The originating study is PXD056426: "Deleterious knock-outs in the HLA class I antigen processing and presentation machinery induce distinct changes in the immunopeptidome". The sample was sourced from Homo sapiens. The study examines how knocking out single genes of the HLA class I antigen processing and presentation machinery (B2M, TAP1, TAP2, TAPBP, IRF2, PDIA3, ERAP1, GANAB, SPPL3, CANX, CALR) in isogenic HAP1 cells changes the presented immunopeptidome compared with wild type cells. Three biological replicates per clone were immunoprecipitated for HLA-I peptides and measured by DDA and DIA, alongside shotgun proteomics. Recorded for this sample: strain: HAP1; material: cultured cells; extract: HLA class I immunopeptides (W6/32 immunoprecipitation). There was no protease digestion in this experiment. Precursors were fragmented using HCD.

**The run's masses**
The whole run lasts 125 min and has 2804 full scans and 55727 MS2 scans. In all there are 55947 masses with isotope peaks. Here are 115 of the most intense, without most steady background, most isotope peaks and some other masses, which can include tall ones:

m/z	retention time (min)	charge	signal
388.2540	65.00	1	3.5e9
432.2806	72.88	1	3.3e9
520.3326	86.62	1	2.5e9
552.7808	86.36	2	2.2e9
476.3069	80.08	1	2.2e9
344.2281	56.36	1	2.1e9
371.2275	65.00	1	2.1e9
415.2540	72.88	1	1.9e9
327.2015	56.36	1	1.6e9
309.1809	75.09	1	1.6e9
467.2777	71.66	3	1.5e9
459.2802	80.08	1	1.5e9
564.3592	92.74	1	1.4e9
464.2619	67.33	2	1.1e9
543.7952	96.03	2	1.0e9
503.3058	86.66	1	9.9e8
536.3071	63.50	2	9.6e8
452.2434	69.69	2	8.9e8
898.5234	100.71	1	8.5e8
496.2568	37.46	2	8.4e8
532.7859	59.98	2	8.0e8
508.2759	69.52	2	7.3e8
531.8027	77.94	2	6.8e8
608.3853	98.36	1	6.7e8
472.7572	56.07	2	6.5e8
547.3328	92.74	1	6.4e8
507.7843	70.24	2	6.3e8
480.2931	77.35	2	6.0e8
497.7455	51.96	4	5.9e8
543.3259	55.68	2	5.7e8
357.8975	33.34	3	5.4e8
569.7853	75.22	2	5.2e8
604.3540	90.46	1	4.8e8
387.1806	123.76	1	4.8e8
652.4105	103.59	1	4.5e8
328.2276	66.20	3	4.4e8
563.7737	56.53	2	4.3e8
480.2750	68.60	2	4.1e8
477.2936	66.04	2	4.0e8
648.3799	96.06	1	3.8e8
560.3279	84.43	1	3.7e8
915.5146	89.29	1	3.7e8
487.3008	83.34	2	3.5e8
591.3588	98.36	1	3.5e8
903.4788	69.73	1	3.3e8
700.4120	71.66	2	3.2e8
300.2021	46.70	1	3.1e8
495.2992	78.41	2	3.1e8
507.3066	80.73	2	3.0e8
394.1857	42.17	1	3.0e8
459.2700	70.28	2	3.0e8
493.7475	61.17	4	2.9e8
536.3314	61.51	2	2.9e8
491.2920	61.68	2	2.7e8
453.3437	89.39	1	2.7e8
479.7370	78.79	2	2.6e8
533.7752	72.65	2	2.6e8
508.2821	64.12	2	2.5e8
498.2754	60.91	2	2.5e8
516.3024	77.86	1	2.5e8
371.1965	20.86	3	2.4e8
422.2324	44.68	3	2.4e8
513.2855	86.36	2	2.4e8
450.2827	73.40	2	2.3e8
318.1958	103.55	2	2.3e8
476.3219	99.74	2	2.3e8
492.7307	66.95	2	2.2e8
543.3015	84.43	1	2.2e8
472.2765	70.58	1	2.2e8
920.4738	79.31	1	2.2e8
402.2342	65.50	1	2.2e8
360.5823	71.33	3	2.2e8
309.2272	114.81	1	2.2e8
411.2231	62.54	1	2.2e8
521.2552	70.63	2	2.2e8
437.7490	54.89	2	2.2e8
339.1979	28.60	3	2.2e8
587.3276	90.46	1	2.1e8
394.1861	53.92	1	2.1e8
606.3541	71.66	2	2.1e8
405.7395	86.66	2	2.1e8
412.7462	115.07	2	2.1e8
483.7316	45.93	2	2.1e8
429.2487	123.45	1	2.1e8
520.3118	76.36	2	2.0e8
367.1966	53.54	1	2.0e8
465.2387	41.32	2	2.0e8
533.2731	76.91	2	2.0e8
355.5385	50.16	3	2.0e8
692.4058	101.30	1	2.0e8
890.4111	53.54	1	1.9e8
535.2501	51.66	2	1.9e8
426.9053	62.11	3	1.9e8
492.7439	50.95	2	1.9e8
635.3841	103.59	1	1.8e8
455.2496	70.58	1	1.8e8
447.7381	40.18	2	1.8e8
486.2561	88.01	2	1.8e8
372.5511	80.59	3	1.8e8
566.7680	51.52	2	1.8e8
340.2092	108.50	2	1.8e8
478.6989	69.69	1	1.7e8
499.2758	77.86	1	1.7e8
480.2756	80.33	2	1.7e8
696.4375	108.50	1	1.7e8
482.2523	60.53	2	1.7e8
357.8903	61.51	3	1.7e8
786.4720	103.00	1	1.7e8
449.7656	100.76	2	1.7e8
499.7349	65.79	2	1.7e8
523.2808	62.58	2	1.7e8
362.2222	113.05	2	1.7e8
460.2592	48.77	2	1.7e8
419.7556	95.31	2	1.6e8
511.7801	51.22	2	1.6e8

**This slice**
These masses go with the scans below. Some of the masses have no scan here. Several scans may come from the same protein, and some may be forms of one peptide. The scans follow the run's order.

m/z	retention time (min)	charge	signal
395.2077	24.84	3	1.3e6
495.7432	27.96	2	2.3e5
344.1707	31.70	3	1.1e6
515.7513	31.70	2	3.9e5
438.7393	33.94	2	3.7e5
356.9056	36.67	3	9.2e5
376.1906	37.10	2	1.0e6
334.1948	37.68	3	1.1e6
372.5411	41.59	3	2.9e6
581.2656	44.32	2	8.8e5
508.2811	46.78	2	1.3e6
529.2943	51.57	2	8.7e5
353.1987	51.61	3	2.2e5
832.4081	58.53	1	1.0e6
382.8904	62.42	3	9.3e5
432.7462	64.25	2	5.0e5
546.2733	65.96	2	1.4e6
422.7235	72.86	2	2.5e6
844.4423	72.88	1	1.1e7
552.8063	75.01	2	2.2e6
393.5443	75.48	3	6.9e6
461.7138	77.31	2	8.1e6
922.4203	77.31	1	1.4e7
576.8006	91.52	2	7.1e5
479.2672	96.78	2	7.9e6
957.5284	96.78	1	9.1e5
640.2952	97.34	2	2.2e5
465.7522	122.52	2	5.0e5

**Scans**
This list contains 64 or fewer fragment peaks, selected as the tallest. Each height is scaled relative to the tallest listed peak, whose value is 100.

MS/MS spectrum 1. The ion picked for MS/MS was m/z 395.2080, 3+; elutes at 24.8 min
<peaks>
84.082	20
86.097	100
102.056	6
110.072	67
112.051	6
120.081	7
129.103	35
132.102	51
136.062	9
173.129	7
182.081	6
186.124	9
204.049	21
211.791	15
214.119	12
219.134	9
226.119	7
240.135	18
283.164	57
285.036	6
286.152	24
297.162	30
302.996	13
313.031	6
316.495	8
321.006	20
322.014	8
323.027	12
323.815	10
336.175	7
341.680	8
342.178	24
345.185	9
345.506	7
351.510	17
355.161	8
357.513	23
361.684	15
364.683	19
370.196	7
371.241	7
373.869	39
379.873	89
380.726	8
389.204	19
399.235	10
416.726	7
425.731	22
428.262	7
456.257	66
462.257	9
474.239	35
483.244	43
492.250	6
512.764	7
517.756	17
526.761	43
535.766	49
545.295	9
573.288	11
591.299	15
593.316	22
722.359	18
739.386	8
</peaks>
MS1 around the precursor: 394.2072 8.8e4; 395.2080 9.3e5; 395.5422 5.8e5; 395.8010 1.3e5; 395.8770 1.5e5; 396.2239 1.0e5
Interpreted peaks: [(132.102, "y1"), (219.134, "y2"), (462.257, "y4"), (591.299, "y5"), (364.683, "y6²⁺"), (286.152, "b2"), (399.235, "b3"), (456.257, "b4"), (593.316, "b5"), (297.162, "b5²⁺"), (722.359, "b6"), (361.684, "b6²⁺"), (425.731, "b7²⁺"), (483.244, "b8²⁺"), (526.761, "b9²⁺"), (573.288, "y5-H2O"), (416.726, "b7-H2O²⁺"), (474.239, "b8-H2O²⁺"), (517.756, "b9-H2O²⁺"), (371.241, "a3"), (428.262, "a4"), (389.204, "precursor-H2O³⁺"), (84.082, "Imm-K-NH3"), (86.097, "Imm-L/I"), (102.056, "Imm-E"), (110.072, "Imm-H")]
Proposed peptides:
1. RELGHEKDSL - 0.99

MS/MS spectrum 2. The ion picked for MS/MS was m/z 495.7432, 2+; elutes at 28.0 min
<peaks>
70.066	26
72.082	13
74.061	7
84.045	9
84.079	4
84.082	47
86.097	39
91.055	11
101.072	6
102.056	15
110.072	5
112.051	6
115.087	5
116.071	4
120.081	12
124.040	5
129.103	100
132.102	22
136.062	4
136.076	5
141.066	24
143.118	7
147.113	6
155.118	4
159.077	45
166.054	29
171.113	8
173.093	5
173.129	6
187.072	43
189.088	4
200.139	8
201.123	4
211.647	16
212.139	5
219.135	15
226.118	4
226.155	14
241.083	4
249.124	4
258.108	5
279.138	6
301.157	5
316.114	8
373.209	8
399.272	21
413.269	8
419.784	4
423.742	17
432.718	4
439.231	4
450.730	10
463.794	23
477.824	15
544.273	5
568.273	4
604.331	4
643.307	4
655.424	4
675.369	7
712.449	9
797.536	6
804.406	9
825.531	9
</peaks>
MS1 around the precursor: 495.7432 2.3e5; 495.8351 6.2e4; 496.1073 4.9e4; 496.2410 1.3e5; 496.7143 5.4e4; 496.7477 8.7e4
Interpreted peaks: [(132.102, "y1"), (219.135, "y2"), (604.331, "y5"), (675.369, "y6"), (804.406, "y7"), (187.072, "b2"), (316.114, "b3"), (643.307, "b6"), (201.123, "y2-H2O"), (249.124, "b5-H2O²⁺"), (159.077, "a2"), (84.045, "Imm-E-H2O"), (84.082, "Imm-K-NH3"), (86.097, "Imm-L/I"), (101.072, "Imm-Q"), (102.056, "Imm-E")]
Proposed peptides:
1. GEEAKQESL - 0.99

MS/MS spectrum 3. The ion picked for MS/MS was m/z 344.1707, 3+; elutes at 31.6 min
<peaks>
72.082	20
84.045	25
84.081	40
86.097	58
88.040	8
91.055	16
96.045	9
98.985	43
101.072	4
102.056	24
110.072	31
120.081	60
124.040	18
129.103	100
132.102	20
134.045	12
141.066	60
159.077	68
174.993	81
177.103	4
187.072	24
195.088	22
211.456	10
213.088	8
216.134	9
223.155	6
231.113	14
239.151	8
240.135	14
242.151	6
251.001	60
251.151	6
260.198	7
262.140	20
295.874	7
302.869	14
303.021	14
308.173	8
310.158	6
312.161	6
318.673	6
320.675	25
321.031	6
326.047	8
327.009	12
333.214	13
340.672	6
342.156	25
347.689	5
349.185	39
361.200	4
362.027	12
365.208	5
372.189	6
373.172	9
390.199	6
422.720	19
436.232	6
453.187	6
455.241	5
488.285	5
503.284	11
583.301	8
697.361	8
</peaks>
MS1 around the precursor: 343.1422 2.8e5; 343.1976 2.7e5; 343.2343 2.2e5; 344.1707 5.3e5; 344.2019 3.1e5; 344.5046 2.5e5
Interpreted peaks: [(134.045, "y1"), (262.140, "y2"), (390.199, "y3"), (503.284, "y4"), (320.675, "y5²⁺"), (697.361, "y6"), (349.185, "y6²⁺"), (422.720, "y7²⁺"), (187.072, "b2"), (372.189, "y3-H2O"), (373.172, "y3-NH3"), (312.161, "y5-NH3²⁺"), (340.672, "y6-NH3²⁺"), (159.077, "a2"), (308.173, "internal-GHI"), (342.156, "internal-FGH"), (436.232, "internal-GHIQ"), (455.241, "internal-FGHI"), (84.045, "Imm-E-H2O"), (84.081, "Imm-K-NH3"), (86.097, "Imm-L/I"), (88.040, "Imm-D"), (101.072, "Imm-Q"), (102.056, "Imm-E"), (110.072, "Imm-H"), (120.081, "Imm-F")]
Proposed peptides:
1. GEFGHIQKD - 0.99

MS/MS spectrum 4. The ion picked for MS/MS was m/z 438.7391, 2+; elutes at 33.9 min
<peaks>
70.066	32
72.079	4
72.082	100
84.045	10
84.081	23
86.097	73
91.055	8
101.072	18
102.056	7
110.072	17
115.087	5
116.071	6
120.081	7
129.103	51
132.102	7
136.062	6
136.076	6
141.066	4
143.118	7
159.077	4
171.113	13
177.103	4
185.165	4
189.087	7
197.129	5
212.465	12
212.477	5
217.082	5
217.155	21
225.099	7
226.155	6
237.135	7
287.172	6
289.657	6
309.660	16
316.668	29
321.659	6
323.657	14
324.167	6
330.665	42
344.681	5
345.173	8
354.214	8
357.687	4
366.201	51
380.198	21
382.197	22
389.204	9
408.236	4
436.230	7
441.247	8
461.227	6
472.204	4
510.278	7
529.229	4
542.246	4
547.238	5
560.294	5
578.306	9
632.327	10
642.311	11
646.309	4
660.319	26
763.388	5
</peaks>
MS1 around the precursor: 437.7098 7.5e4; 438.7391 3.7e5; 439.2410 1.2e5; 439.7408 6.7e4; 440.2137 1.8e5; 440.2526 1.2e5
Interpreted peaks: [(217.155, "y2"), (354.214, "y3"), (441.247, "y4"), (578.306, "y5"), (289.657, "y5²⁺"), (763.388, "y7"), (382.197, "y7²⁺"), (171.113, "b2"), (436.230, "b4"), (660.319, "b6"), (330.665, "b6²⁺"), (380.198, "b7²⁺"), (560.294, "y5-H2O"), (344.681, "y6-H2O²⁺"), (345.173, "y6-NH3²⁺"), (642.311, "b6-H2O"), (321.659, "b6-H2O²⁺"), (143.118, "a2"), (408.236, "a4"), (632.327, "a6"), (225.099, "internal-HS"), (237.135, "internal-HV"), (324.167, "internal-SHV"), (461.227, "internal-HSHV"), (72.082, "Imm-V"), (84.045, "Imm-Q-NH3"), (86.097, "Imm-L/I"), (101.072, "Imm-Q"), (110.072, "Imm-H")]
Proposed peptides:
1. LGQHSHVV - 0.99

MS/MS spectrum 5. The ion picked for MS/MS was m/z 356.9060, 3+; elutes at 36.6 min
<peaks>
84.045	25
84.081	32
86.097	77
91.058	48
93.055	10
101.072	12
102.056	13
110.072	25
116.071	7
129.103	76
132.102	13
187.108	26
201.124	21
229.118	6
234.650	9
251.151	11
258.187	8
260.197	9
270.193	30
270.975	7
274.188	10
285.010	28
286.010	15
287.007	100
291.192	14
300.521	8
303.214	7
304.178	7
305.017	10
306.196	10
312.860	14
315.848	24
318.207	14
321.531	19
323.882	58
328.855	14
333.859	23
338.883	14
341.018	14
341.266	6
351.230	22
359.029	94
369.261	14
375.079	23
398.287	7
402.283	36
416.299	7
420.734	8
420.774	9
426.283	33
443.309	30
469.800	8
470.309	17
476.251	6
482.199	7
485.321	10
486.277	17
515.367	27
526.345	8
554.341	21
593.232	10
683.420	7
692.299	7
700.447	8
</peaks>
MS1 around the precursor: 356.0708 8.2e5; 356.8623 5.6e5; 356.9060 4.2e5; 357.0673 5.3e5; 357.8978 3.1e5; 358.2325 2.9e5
Interpreted peaks: [(274.188, "y2"), (402.283, "y3"), (515.367, "y4"), (258.187, "y4²⁺"), (700.447, "y6"), (270.193, "b2"), (369.261, "b3"), (426.283, "b4"), (554.341, "b5"), (683.420, "y6-NH3"), (341.266, "a3"), (398.287, "a4"), (526.345, "a5"), (351.230, "precursor-NH3³⁺"), (84.045, "Imm-Q-NH3"), (84.081, "Imm-K-NH3"), (86.097, "Imm-L/I"), (101.072, "Imm-Q")]
Proposed peptides:
1. RLVGQLKRV - 0.99

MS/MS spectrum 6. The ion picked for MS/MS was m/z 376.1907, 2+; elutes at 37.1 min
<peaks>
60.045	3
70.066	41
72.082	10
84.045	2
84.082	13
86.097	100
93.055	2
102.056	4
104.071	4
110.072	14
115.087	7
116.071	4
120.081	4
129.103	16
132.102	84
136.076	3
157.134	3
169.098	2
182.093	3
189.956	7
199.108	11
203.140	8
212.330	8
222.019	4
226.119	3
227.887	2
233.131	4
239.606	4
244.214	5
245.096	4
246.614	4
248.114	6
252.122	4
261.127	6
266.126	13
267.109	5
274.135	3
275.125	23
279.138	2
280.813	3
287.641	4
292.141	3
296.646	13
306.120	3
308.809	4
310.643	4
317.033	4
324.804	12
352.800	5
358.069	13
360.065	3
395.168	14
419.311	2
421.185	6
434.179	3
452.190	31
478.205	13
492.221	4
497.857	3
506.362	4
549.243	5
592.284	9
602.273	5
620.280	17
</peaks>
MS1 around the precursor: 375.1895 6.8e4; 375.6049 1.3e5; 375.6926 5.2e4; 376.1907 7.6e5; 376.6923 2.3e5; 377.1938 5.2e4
Interpreted peaks: [(132.102, "y1"), (203.140, "y2"), (266.126, "b3"), (395.168, "b4"), (452.190, "b5"), (549.243, "b6"), (275.125, "b6²⁺"), (620.280, "b7"), (310.643, "b7²⁺"), (248.114, "b3-H2O"), (434.179, "b5-H2O"), (602.273, "b7-H2O"), (592.284, "a7"), (169.098, "internal-PA"), (226.119, "internal-GPA"), (267.109, "internal-HE"), (421.185, "internal-HEGP"), (70.066, "Imm-P"), (84.045, "Imm-E-H2O"), (86.097, "Imm-L/I"), (102.056, "Imm-E"), (110.072, "Imm-H")]
Proposed peptides:
1. GAHEGPAL - 0.80

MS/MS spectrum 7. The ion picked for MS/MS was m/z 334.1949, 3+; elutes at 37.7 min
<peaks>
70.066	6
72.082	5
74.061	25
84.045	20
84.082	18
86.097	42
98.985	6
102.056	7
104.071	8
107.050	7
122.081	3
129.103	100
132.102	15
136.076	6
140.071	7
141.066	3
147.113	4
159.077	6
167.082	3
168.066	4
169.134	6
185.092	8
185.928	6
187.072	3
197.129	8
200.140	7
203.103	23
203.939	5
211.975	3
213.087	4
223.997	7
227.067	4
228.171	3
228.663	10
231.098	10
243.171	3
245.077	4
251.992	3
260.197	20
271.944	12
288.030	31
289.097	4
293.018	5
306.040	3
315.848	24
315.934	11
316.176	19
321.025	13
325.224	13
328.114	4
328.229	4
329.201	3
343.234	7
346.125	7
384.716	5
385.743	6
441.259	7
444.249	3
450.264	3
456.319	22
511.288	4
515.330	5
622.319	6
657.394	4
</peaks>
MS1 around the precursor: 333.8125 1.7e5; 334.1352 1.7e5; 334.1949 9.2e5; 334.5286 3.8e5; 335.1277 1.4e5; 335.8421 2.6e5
Interpreted peaks: [(132.102, "y1"), (260.197, "y2"), (456.319, "y4"), (228.663, "y4²⁺"), (328.229, "y6²⁺"), (385.743, "y7²⁺"), (450.264, "y8²⁺"), (231.098, "b2"), (346.125, "b3"), (243.171, "y2-NH3"), (441.259, "y8-H2O²⁺"), (213.087, "b2-H2O"), (328.114, "b3-H2O"), (74.061, "a1"), (203.103, "a2"), (325.224, "internal-KPV"), (70.066, "Imm-P"), (72.082, "Imm-V"), (84.045, "Imm-E-H2O"), (84.082, "Imm-K-NH3"), (86.097, "Imm-L/I"), (102.056, "Imm-E")]
Proposed peptides:
1. TEDAKPVKI - 0.99

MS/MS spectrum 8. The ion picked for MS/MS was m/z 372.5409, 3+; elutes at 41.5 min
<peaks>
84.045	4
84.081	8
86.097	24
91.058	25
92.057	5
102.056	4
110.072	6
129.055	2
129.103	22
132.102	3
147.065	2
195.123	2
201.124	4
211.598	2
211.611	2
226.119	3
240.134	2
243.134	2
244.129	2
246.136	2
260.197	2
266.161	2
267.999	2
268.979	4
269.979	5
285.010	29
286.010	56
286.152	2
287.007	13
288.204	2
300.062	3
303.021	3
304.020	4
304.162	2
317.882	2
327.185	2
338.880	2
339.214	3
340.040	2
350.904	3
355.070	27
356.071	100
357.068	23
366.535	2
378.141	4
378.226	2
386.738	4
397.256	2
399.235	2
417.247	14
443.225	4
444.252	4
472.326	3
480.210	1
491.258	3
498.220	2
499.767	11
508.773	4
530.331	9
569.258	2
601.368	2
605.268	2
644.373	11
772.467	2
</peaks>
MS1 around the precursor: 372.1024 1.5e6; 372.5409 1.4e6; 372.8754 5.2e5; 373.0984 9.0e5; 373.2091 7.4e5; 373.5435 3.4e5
Interpreted peaks: no ion series assigned
Proposed peptides: no reliable match

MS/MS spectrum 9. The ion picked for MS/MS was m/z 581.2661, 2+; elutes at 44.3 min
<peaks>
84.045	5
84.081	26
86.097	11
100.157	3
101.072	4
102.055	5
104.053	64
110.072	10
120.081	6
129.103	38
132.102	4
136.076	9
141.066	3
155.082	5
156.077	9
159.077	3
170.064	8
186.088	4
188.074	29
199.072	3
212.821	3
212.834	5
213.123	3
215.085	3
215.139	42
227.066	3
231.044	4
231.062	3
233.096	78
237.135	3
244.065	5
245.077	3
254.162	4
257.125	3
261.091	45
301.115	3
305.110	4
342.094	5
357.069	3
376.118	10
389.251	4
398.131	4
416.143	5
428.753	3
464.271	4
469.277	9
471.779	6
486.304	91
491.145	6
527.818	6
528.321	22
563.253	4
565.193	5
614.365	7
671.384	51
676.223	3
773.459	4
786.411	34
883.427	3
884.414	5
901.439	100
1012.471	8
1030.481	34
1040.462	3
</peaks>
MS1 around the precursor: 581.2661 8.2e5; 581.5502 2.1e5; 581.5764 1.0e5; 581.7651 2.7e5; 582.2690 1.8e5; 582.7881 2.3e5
Interpreted peaks: [(132.102, "y1"), (389.251, "y3"), (486.304, "y4"), (614.365, "y5"), (671.384, "y6"), (786.411, "y7"), (901.439, "y8"), (1030.481, "y9"), (261.091, "b2"), (376.118, "b3"), (491.145, "b4"), (676.223, "b6"), (215.139, "y2-H2O"), (469.277, "y4-NH3"), (883.427, "y8-H2O"), (884.414, "y8-NH3"), (1012.471, "y9-H2O"), (233.096, "a2"), (186.088, "internal-GQ"), (227.066, "internal-ED-H2O"), (231.062, "internal-DD"), (245.077, "internal-ED"), (254.162, "internal-PR"), (301.115, "internal-DGQ"), (416.143, "internal-DDGQ"), (84.045, "Imm-E-H2O"), (86.097, "Imm-L/I"), (101.072, "Imm-Q"), (102.055, "Imm-E"), (104.053, "Imm-M")]
Proposed peptides:
1. MEDDGQPRTL - 0.99

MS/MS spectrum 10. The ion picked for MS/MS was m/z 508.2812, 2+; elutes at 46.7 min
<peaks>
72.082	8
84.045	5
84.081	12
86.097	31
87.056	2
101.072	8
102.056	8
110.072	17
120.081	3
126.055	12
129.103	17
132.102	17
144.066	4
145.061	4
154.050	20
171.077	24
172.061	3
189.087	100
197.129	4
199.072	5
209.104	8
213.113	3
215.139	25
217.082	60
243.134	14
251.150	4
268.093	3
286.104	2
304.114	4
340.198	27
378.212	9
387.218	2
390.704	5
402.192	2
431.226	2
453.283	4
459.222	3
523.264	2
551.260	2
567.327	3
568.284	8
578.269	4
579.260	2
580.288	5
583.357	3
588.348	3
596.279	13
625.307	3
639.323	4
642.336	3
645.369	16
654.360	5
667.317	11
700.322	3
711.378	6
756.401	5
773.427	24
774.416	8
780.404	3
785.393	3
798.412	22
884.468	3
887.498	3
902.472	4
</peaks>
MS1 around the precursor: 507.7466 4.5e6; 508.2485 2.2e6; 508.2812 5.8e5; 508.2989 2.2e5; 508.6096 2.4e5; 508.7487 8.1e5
Interpreted peaks: [(132.102, "y1"), (588.348, "y6"), (645.369, "y7"), (773.427, "y8"), (387.218, "y8²⁺"), (902.472, "y9"), (243.134, "b2"), (785.393, "b8"), (884.468, "b9"), (756.401, "y8-NH3"), (378.212, "y8-H2O²⁺"), (215.139, "a2"), (72.082, "Imm-V"), (84.045, "Imm-E-H2O"), (86.097, "Imm-L/I"), (101.072, "Imm-Q"), (102.056, "Imm-E")]
Proposed peptides:
1. LEQGGRGSVL - 0.98

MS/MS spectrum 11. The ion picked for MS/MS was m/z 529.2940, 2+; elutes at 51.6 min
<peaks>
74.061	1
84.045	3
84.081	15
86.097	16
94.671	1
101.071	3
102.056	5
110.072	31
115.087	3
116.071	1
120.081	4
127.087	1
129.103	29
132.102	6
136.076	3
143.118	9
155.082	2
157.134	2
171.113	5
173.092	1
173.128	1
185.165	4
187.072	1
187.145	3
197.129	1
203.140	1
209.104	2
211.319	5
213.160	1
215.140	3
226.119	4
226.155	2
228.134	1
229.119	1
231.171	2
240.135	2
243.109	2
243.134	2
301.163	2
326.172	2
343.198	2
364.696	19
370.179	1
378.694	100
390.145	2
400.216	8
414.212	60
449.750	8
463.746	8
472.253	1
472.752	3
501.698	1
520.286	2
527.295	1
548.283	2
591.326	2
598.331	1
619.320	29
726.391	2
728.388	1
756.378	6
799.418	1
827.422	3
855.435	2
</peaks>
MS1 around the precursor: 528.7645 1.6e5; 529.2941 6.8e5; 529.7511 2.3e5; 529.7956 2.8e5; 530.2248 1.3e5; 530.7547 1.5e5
Interpreted peaks: [(132.102, "y1"), (231.171, "y2"), (548.283, "b4"), (619.320, "b5"), (756.378, "b6"), (378.694, "b6²⁺"), (827.422, "b7"), (414.212, "b7²⁺"), (463.746, "b8²⁺"), (213.160, "y2-H2O"), (370.179, "b6-NH3²⁺"), (591.326, "a5"), (728.388, "a6"), (799.418, "a7"), (520.286, "precursor-H2O²⁺"), (143.118, "internal-AV-CO"), (171.113, "internal-AV"), (209.104, "internal-AH"), (229.119, "internal-EV"), (84.045, "Imm-E-H2O"), (86.097, "Imm-L/I"), (102.056, "Imm-E"), (110.072, "Imm-H"), (136.076, "Imm-Y")]
Proposed peptides:
1. REVYAHAVL - 0.95

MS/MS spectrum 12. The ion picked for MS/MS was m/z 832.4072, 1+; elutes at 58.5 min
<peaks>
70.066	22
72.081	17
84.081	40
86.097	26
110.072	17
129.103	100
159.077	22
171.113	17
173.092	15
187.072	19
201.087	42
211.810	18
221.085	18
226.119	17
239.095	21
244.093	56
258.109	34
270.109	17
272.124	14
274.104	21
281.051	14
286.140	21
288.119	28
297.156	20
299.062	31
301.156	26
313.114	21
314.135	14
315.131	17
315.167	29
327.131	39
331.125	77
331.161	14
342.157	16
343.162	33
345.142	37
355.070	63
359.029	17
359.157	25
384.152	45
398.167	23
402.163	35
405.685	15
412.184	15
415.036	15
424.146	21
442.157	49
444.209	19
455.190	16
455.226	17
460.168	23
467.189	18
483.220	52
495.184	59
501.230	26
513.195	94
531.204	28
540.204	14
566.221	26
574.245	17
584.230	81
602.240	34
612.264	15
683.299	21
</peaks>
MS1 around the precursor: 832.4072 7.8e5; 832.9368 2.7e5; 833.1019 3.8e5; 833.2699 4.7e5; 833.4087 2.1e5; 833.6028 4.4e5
Interpreted peaks: [(201.087, "b2"), (258.109, "b3"), (359.157, "b4"), (531.204, "b6"), (602.240, "b7"), (398.167, "b5-H2O"), (513.195, "b6-H2O"), (584.230, "b7-H2O"), (683.299, "b8-H2O"), (173.092, "a2"), (331.161, "a4"), (574.245, "a7"), (244.093, "internal-GDA"), (270.109, "internal-EGT-H2O"), (274.104, "internal-TGD"), (286.140, "internal-DAV"), (288.119, "internal-EGT"), (331.125, "internal-GTGD"), (343.162, "internal-GDAV"), (345.142, "internal-EGTG"), (72.081, "Imm-V"), (86.097, "Imm-L/I")]
Proposed peptides:
1. AEGTGDAVL - 0.90

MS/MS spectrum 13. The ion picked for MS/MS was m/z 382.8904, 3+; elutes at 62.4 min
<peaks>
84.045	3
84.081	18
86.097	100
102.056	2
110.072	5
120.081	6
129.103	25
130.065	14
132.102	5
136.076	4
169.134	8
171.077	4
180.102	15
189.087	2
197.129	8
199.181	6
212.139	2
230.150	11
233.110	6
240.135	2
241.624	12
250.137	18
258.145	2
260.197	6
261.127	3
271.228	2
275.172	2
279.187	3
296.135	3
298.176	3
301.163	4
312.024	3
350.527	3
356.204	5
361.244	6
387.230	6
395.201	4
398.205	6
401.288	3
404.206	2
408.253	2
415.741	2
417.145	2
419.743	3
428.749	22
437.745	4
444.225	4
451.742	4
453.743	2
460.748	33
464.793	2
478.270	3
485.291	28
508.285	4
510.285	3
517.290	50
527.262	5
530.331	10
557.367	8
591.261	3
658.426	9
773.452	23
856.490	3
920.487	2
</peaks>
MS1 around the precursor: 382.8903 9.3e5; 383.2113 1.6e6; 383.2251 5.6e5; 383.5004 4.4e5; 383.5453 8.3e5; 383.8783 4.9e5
Interpreted peaks: [(132.102, "y1"), (401.288, "y3"), (530.331, "y4"), (658.426, "y5"), (773.452, "y6"), (387.230, "y6²⁺"), (920.487, "y7"), (460.748, "y7²⁺"), (517.290, "y8²⁺"), (451.742, "b7²⁺"), (508.285, "b8²⁺"), (856.490, "y7-CH4SO"), (428.749, "y7-CH4SO²⁺"), (485.291, "y8-CH4SO²⁺"), (356.204, "b3-H2O"), (199.181, "a2"), (261.127, "internal-LM[Oxidation]"), (84.045, "Imm-E-H2O"), (84.081, "Imm-K-NH3"), (86.097, "Imm-L/I"), (102.056, "Imm-E")]
Proposed peptides:
1. ILM[Oxidation]DKERLL - 0.99
Further peaks fit a co-eluting peptide: KEWM[Oxidation]PVTKL/3 at m/z 383.21, with b2 258.145, y2 260.197, y3 361.244, b3 444.225, y5 557.367, b4 591.261

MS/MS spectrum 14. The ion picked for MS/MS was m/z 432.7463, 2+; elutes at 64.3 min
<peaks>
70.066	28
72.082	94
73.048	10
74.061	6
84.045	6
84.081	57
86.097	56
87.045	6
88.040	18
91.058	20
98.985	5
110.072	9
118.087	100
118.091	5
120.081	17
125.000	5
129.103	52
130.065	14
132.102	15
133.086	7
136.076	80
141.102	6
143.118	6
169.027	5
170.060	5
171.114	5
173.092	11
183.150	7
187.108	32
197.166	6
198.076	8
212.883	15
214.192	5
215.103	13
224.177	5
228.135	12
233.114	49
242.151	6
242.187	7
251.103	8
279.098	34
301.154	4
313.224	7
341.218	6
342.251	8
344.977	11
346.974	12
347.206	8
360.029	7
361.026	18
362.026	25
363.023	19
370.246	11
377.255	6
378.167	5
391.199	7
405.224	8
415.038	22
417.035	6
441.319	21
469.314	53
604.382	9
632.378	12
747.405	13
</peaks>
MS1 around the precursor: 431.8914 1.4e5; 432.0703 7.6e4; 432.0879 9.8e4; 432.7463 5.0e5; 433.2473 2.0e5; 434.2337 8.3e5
Interpreted peaks: [(118.087, "y1"), (233.114, "y2"), (242.187, "b2"), (370.246, "b4"), (469.314, "b5"), (632.378, "b6"), (747.405, "b7"), (215.103, "y2-H2O"), (378.167, "y3-H2O"), (224.177, "b2-H2O"), (214.192, "a2"), (342.251, "a4"), (441.319, "a5"), (604.382, "a6"), (143.118, "internal-LG-CO"), (171.114, "internal-LG"), (228.135, "internal-GAV"), (242.151, "internal-LGA"), (251.103, "internal-YD-CO"), (279.098, "internal-YD"), (341.218, "internal-LGAV"), (391.199, "internal-GAVY"), (72.082, "Imm-V"), (84.081, "Imm-K-NH3"), (86.097, "Imm-L/I"), (88.040, "Imm-D"), (136.076, "Imm-Y")]
Proposed peptides:
1. KLGAVYDV - 0.99

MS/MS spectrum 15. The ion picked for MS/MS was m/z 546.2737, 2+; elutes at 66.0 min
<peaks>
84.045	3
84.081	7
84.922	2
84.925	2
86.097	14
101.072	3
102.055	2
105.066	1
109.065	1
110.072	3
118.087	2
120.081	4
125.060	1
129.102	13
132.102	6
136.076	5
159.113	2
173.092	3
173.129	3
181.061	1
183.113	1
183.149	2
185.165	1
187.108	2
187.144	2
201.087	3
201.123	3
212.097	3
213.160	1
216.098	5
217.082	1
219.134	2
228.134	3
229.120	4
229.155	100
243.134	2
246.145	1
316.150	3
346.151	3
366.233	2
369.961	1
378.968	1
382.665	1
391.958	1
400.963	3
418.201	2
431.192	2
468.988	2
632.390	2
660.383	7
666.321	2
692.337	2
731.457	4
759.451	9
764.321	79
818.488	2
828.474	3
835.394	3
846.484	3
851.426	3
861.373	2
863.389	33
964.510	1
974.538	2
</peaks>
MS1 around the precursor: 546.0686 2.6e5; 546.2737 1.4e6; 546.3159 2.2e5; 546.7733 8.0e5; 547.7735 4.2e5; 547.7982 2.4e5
Interpreted peaks: [(132.102, "y1"), (229.155, "y2"), (764.321, "b6"), (382.665, "b6²⁺"), (863.389, "b7"), (835.394, "a7"), (217.082, "internal-ES"), (84.045, "Imm-E-H2O"), (86.097, "Imm-L/I"), (102.055, "Imm-E"), (120.081, "Imm-F")]
Proposed peptides:
1. FERESDVPL - 0.85

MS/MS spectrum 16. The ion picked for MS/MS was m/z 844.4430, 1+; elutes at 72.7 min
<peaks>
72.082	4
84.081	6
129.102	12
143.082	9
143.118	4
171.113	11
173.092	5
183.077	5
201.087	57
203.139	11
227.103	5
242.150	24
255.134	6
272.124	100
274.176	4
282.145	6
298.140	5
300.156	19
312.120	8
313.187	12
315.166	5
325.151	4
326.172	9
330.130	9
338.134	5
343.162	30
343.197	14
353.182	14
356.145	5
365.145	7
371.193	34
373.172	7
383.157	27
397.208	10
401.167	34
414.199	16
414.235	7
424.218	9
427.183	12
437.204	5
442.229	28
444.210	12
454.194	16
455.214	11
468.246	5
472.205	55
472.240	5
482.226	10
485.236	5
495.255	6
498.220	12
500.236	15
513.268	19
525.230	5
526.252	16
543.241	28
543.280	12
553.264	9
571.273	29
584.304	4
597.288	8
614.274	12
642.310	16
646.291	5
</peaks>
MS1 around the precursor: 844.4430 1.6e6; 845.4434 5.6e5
Interpreted peaks: [(203.139, "y2"), (274.176, "y3"), (201.087, "b2"), (272.124, "b3"), (401.167, "b4"), (472.205, "b5"), (571.273, "b6"), (642.310, "b7"), (383.157, "b4-H2O"), (454.194, "b5-H2O"), (553.264, "b6-H2O"), (173.092, "a2"), (373.172, "a4"), (444.210, "a5"), (543.280, "a6"), (242.150, "internal-AVA"), (282.145, "internal-EAV-H2O"), (300.156, "internal-EAV"), (312.120, "internal-EAE-H2O"), (313.187, "internal-AVAA"), (330.130, "internal-EAE"), (371.193, "internal-AEAV"), (72.082, "Imm-V")]
Proposed peptides:
1. AEAEAVAAL - 0.99

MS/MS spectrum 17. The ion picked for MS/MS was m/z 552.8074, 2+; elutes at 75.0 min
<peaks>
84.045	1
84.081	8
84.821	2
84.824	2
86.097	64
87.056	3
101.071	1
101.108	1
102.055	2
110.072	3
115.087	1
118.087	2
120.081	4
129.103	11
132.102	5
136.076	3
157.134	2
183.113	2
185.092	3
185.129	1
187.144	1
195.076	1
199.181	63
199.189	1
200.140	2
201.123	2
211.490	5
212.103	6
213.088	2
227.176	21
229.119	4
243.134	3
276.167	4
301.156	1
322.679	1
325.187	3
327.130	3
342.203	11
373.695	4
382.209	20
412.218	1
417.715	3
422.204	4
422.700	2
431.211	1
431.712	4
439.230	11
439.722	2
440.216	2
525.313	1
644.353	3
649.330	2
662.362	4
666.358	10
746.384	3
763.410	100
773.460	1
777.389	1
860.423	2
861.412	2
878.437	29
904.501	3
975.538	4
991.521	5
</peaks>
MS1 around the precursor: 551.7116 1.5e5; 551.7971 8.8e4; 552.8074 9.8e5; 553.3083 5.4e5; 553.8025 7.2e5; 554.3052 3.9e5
Interpreted peaks: [(276.167, "y2"), (439.230, "y3"), (666.358, "y5"), (763.410, "y6"), (382.209, "y6²⁺"), (878.437, "y7"), (439.722, "y7²⁺"), (991.521, "y8"), (227.176, "b2"), (342.203, "b3"), (102.055, "y1-H2O"), (422.204, "y3-NH3"), (649.330, "y5-NH3"), (746.384, "y6-NH3"), (373.695, "y6-NH3²⁺"), (860.423, "y7-H2O"), (861.412, "y7-NH3"), (431.211, "y7-NH3²⁺"), (199.181, "a2"), (185.092, "internal-DP-CO"), (201.123, "internal-LD-CO"), (212.103, "internal-PN"), (213.088, "internal-DP"), (229.119, "internal-LD"), (325.187, "internal-PNI"), (327.130, "internal-DPN"), (440.216, "internal-LDPN"), (644.353, "internal-PNIYR"), (86.097, "Imm-L/I"), (87.056, "Imm-N"), (136.076, "Imm-Y")]
Proposed peptides:
1. LLDPNIYRT - 0.99

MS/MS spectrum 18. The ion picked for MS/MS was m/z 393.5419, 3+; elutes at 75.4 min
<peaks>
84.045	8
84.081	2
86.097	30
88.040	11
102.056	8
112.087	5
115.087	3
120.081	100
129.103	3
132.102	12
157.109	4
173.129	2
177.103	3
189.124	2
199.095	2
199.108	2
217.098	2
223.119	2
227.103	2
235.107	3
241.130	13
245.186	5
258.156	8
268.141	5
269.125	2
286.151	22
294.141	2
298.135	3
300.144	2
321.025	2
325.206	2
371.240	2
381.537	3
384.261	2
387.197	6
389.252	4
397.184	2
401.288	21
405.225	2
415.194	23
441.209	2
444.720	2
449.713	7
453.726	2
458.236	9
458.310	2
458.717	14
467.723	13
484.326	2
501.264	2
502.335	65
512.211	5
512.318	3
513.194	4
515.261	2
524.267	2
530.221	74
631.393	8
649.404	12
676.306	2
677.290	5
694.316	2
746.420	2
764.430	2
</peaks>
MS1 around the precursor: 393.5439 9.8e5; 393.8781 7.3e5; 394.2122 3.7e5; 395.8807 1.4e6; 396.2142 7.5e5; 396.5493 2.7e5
Interpreted peaks: [(132.102, "y1"), (245.186, "y2"), (401.288, "y3"), (502.335, "y4"), (649.404, "y5"), (325.206, "y5²⁺"), (764.430, "y6"), (286.151, "b2"), (415.194, "b3"), (530.221, "b4"), (677.290, "b5"), (467.723, "b7²⁺"), (524.267, "b8²⁺"), (384.261, "y3-NH3"), (484.326, "y4-H2O"), (631.393, "y5-H2O"), (746.420, "y6-H2O"), (268.141, "b2-H2O"), (269.125, "b2-NH3"), (397.184, "b3-H2O"), (199.095, "b3-H2O²⁺"), (512.211, "b4-H2O"), (513.194, "b4-NH3"), (458.717, "b7-H2O²⁺"), (515.261, "b8-H2O²⁺"), (258.156, "a2"), (387.197, "a3"), (371.240, "internal-TRI"), (405.225, "internal-FTR"), (84.045, "Imm-E-H2O"), (86.097, "Imm-L/I"), (88.040, "Imm-D"), (102.056, "Imm-E"), (112.087, "Imm-R-NH3"), (120.081, "Imm-F")]
Proposed peptides:
1. REEDFTRIL - 0.90

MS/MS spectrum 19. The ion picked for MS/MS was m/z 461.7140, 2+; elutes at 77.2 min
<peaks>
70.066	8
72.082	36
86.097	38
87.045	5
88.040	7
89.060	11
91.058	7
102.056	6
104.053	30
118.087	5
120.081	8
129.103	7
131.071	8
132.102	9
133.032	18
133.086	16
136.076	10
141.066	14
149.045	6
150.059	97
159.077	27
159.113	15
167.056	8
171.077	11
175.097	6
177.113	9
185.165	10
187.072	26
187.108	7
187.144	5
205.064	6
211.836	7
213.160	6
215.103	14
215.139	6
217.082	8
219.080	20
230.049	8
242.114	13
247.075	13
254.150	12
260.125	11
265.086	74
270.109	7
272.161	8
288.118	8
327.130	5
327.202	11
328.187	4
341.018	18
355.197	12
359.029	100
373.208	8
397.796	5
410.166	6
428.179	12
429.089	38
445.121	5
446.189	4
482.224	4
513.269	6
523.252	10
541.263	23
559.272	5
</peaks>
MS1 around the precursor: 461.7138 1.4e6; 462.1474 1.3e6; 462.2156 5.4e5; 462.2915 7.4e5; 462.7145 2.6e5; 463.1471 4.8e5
Interpreted peaks: [(150.059, "y1"), (265.086, "y2"), (187.072, "b2"), (288.118, "b3"), (446.189, "b5"), (559.272, "b6"), (247.075, "y2-H2O"), (270.109, "b3-H2O"), (327.130, "b4-H2O"), (428.179, "b5-H2O"), (541.263, "b6-H2O"), (159.077, "a2"), (260.125, "a3"), (185.165, "internal-LV-CO"), (187.108, "internal-VD-CO"), (187.144, "internal-TL-CO"), (213.160, "internal-LV"), (215.103, "internal-VD"), (215.139, "internal-TL"), (254.150, "internal-GTL-H2O"), (272.161, "internal-GTL"), (328.187, "internal-LVD"), (373.208, "internal-TGTL"), (72.082, "Imm-V"), (86.097, "Imm-L/I"), (88.040, "Imm-D"), (102.056, "Imm-E"), (104.053, "Imm-M")]
Proposed peptides:
1. GETGTLVDM - 0.99

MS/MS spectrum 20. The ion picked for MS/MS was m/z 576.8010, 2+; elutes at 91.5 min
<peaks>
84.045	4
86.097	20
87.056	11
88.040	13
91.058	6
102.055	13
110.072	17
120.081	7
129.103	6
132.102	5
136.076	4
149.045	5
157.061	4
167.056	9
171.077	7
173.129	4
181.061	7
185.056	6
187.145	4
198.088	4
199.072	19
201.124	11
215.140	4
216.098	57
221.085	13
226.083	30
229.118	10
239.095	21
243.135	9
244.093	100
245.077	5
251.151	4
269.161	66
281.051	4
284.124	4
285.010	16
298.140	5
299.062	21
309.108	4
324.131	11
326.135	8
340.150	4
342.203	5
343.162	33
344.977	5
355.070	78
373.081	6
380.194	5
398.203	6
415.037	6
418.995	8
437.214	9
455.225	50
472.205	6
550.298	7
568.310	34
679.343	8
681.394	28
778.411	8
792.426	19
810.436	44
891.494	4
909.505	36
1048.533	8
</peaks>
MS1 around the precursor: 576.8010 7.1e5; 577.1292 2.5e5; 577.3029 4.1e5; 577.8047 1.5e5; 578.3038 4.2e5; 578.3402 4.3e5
Interpreted peaks: [(132.102, "y1"), (269.161, "y2"), (398.203, "y3"), (455.225, "y4"), (568.310, "y5"), (681.394, "y6"), (810.436, "y7"), (909.505, "y8"), (244.093, "b2"), (343.162, "b3"), (472.205, "b4"), (251.151, "y2-H2O"), (380.194, "y3-H2O"), (437.214, "y4-H2O"), (550.298, "y5-H2O"), (792.426, "y7-H2O"), (891.494, "y8-H2O"), (226.083, "b2-H2O"), (326.135, "b3-NH3"), (87.056, "a1"), (216.098, "a2"), (201.124, "internal-EV-CO"), (215.140, "internal-EL-CO"), (229.118, "internal-EV"), (243.135, "internal-EL"), (324.131, "internal-GEH"), (342.203, "internal-VEL"), (84.045, "Imm-E-H2O"), (86.097, "Imm-L/I"), (102.055, "Imm-E"), (110.072, "Imm-H")]
Proposed peptides:
1. NEVELLGEHL - 0.99

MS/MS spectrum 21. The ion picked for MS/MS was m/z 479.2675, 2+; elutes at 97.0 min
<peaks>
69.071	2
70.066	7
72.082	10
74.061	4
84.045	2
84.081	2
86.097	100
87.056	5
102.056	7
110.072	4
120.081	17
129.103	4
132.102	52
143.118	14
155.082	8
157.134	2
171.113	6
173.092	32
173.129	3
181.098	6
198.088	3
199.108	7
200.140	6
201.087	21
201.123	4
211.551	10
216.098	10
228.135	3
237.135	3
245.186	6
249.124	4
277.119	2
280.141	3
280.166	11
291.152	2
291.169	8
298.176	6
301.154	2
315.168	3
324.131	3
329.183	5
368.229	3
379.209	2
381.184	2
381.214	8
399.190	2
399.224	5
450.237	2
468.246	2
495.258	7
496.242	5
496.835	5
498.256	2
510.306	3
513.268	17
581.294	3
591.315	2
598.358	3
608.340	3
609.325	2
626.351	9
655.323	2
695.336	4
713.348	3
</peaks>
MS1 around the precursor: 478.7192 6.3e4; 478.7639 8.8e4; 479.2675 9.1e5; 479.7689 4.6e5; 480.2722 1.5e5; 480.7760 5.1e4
Interpreted peaks: [(132.102, "y1"), (245.186, "y2"), (201.087, "b2"), (399.190, "b4"), (498.256, "b5"), (713.348, "b7"), (581.294, "b6-H2O"), (695.336, "b7-H2O"), (173.092, "a2"), (171.113, "internal-PT-CO"), (173.129, "internal-TV-CO"), (181.098, "internal-PT-H2O"), (198.088, "internal-TN-H2O"), (199.108, "internal-PT"), (200.140, "internal-NI-CO"), (201.123, "internal-TV"), (216.098, "internal-TN"), (228.135, "internal-NI"), (280.166, "internal-PTV-H2O"), (298.176, "internal-PTV"), (315.168, "internal-VTN"), (329.183, "internal-TNI"), (399.224, "internal-PTVT"), (513.268, "internal-PTVTN"), (626.351, "internal-PTVTNI"), (70.066, "Imm-P"), (72.082, "Imm-V"), (74.061, "Imm-T"), (84.045, "Imm-E-H2O"), (86.097, "Imm-L/I"), (87.056, "Imm-N"), (102.056, "Imm-E")]
Proposed peptides:
1. AEPTVTNIL - 0.85
2. LSPEAQSLL - 0.15
The evidence is split between these peptides.

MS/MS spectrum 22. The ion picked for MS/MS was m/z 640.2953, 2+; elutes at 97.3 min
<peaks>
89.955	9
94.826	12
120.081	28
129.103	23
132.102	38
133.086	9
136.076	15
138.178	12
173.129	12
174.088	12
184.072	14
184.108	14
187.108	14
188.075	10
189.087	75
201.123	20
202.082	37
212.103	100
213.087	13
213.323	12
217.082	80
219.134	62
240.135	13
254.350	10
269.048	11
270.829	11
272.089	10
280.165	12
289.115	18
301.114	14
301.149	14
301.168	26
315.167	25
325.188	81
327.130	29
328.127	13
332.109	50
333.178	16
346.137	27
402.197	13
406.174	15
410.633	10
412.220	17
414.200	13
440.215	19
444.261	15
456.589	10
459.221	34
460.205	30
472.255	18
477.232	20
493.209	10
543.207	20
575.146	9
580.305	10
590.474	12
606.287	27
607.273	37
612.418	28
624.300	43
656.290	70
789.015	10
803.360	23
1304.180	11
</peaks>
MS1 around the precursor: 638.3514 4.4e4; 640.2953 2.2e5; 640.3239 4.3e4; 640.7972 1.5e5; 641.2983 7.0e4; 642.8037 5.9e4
Interpreted peaks: [(132.102, "y1"), (219.134, "y2"), (333.178, "y3"), (477.232, "y5"), (624.300, "y6"), (217.082, "b2"), (332.109, "b3"), (543.207, "b5"), (656.290, "b6"), (803.360, "b7"), (201.123, "y2-H2O"), (315.167, "y3-H2O"), (402.197, "y4-H2O"), (459.221, "y5-H2O"), (460.205, "y5-NH3"), (606.287, "y6-H2O"), (607.273, "y6-NH3"), (189.087, "a2"), (174.088, "internal-SN-CO"), (184.072, "internal-SN-H2O"), (184.108, "internal-PN-CO"), (202.082, "internal-SN"), (212.103, "internal-PN"), (213.087, "internal-DP"), (289.115, "internal-SNS"), (325.188, "internal-PNL"), (327.130, "internal-DPN"), (346.137, "internal-GSNS"), (406.174, "internal-FGSN"), (440.215, "internal-DPNL"), (472.255, "internal-PNLF"), (120.081, "Imm-F")]
Proposed peptides:
1. SEDPNLFGSNSL - 0.99

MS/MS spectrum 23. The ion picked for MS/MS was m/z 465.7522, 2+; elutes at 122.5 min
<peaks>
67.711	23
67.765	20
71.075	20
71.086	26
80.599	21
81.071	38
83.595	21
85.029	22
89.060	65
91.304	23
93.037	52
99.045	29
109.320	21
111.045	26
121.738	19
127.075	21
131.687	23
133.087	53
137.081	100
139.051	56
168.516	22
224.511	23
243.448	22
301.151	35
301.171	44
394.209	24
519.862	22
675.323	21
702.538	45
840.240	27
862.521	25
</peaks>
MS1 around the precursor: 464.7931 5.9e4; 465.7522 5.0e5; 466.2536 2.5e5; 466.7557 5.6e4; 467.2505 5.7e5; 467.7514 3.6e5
Interpreted peaks: no ion series assigned
Proposed peptides: unknown

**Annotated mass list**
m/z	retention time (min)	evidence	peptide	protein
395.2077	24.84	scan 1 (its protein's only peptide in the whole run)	RELGHEKDSL	PPFIA3 (rests on one peptide)
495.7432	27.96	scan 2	GEEAKQESL	TASOR2
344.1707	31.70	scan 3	GEFGHIQKD	CNBP
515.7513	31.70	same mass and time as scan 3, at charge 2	GEFGHIQKD	CNBP
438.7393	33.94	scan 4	LGQHSHVV	WEE1
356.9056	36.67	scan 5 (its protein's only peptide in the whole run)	RLVGQLKRV	HDDC2 (rests on one peptide)
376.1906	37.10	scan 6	GAHEGPAL (uncertain)	DIS3, if the peptide is right
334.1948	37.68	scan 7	TEDAKPVKI	SUPT7L
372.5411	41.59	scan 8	unknown	-
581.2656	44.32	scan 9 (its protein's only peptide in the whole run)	MEDDGQPRTL	TIAL1 (rests on one peptide)
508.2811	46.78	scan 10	LEQGGRGSVL	MED24
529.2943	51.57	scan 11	REVYAHAVL	WEE1
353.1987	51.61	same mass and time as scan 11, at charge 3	REVYAHAVL	WEE1
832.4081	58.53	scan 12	AEGTGDAVL	AKAP1
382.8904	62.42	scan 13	ILM[Oxidation]DKERLL	AATF
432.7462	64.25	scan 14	KLGAVYDV	LRPPRC
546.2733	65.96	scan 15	FERESDVPL	MYDGF
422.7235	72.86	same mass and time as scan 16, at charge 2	AEAEAVAAL	AEBP2
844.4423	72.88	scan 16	AEAEAVAAL	AEBP2
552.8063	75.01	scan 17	LLDPNIYRT	AEBP2
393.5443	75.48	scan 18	REEDFTRIL	CCT3
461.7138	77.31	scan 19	GETGTLVDM	CCT3
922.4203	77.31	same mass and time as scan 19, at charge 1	GETGTLVDM	CCT3
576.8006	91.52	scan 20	NEVELLGEHL	RNF38
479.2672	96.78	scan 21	AEPTVTNIL	MED24
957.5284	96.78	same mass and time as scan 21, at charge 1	AEPTVTNIL	MED24
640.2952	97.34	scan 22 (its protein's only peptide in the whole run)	SEDPNLFGSNSL	GAB1 (rests on one peptide)
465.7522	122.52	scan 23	unknown	-

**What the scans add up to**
- Scans 4 and 11: 2 peptides of Wee1-like protein kinase (WEE1, P30291). These scans cover residues 345-360 of its 646 residues.
- Scans 10 and 21: 2 peptides of Mediator of RNA polymerase II transcription subunit 24 (MED24, O75448). These scans cover residues 413-421 and 935-944 of its 989 residues.
- Scans 16 and 17: 2 peptides of Zinc finger protein AEBP2 (AEBP2, Q6ZN18). These scans cover residues 49-57 and 487-495 of its 517 residues.
- Scans 18 and 19: 2 peptides of T-complex protein 1 subunit gamma (CCT3, P49368). These scans cover residues 260-268 and 482-490 of its 545 residues.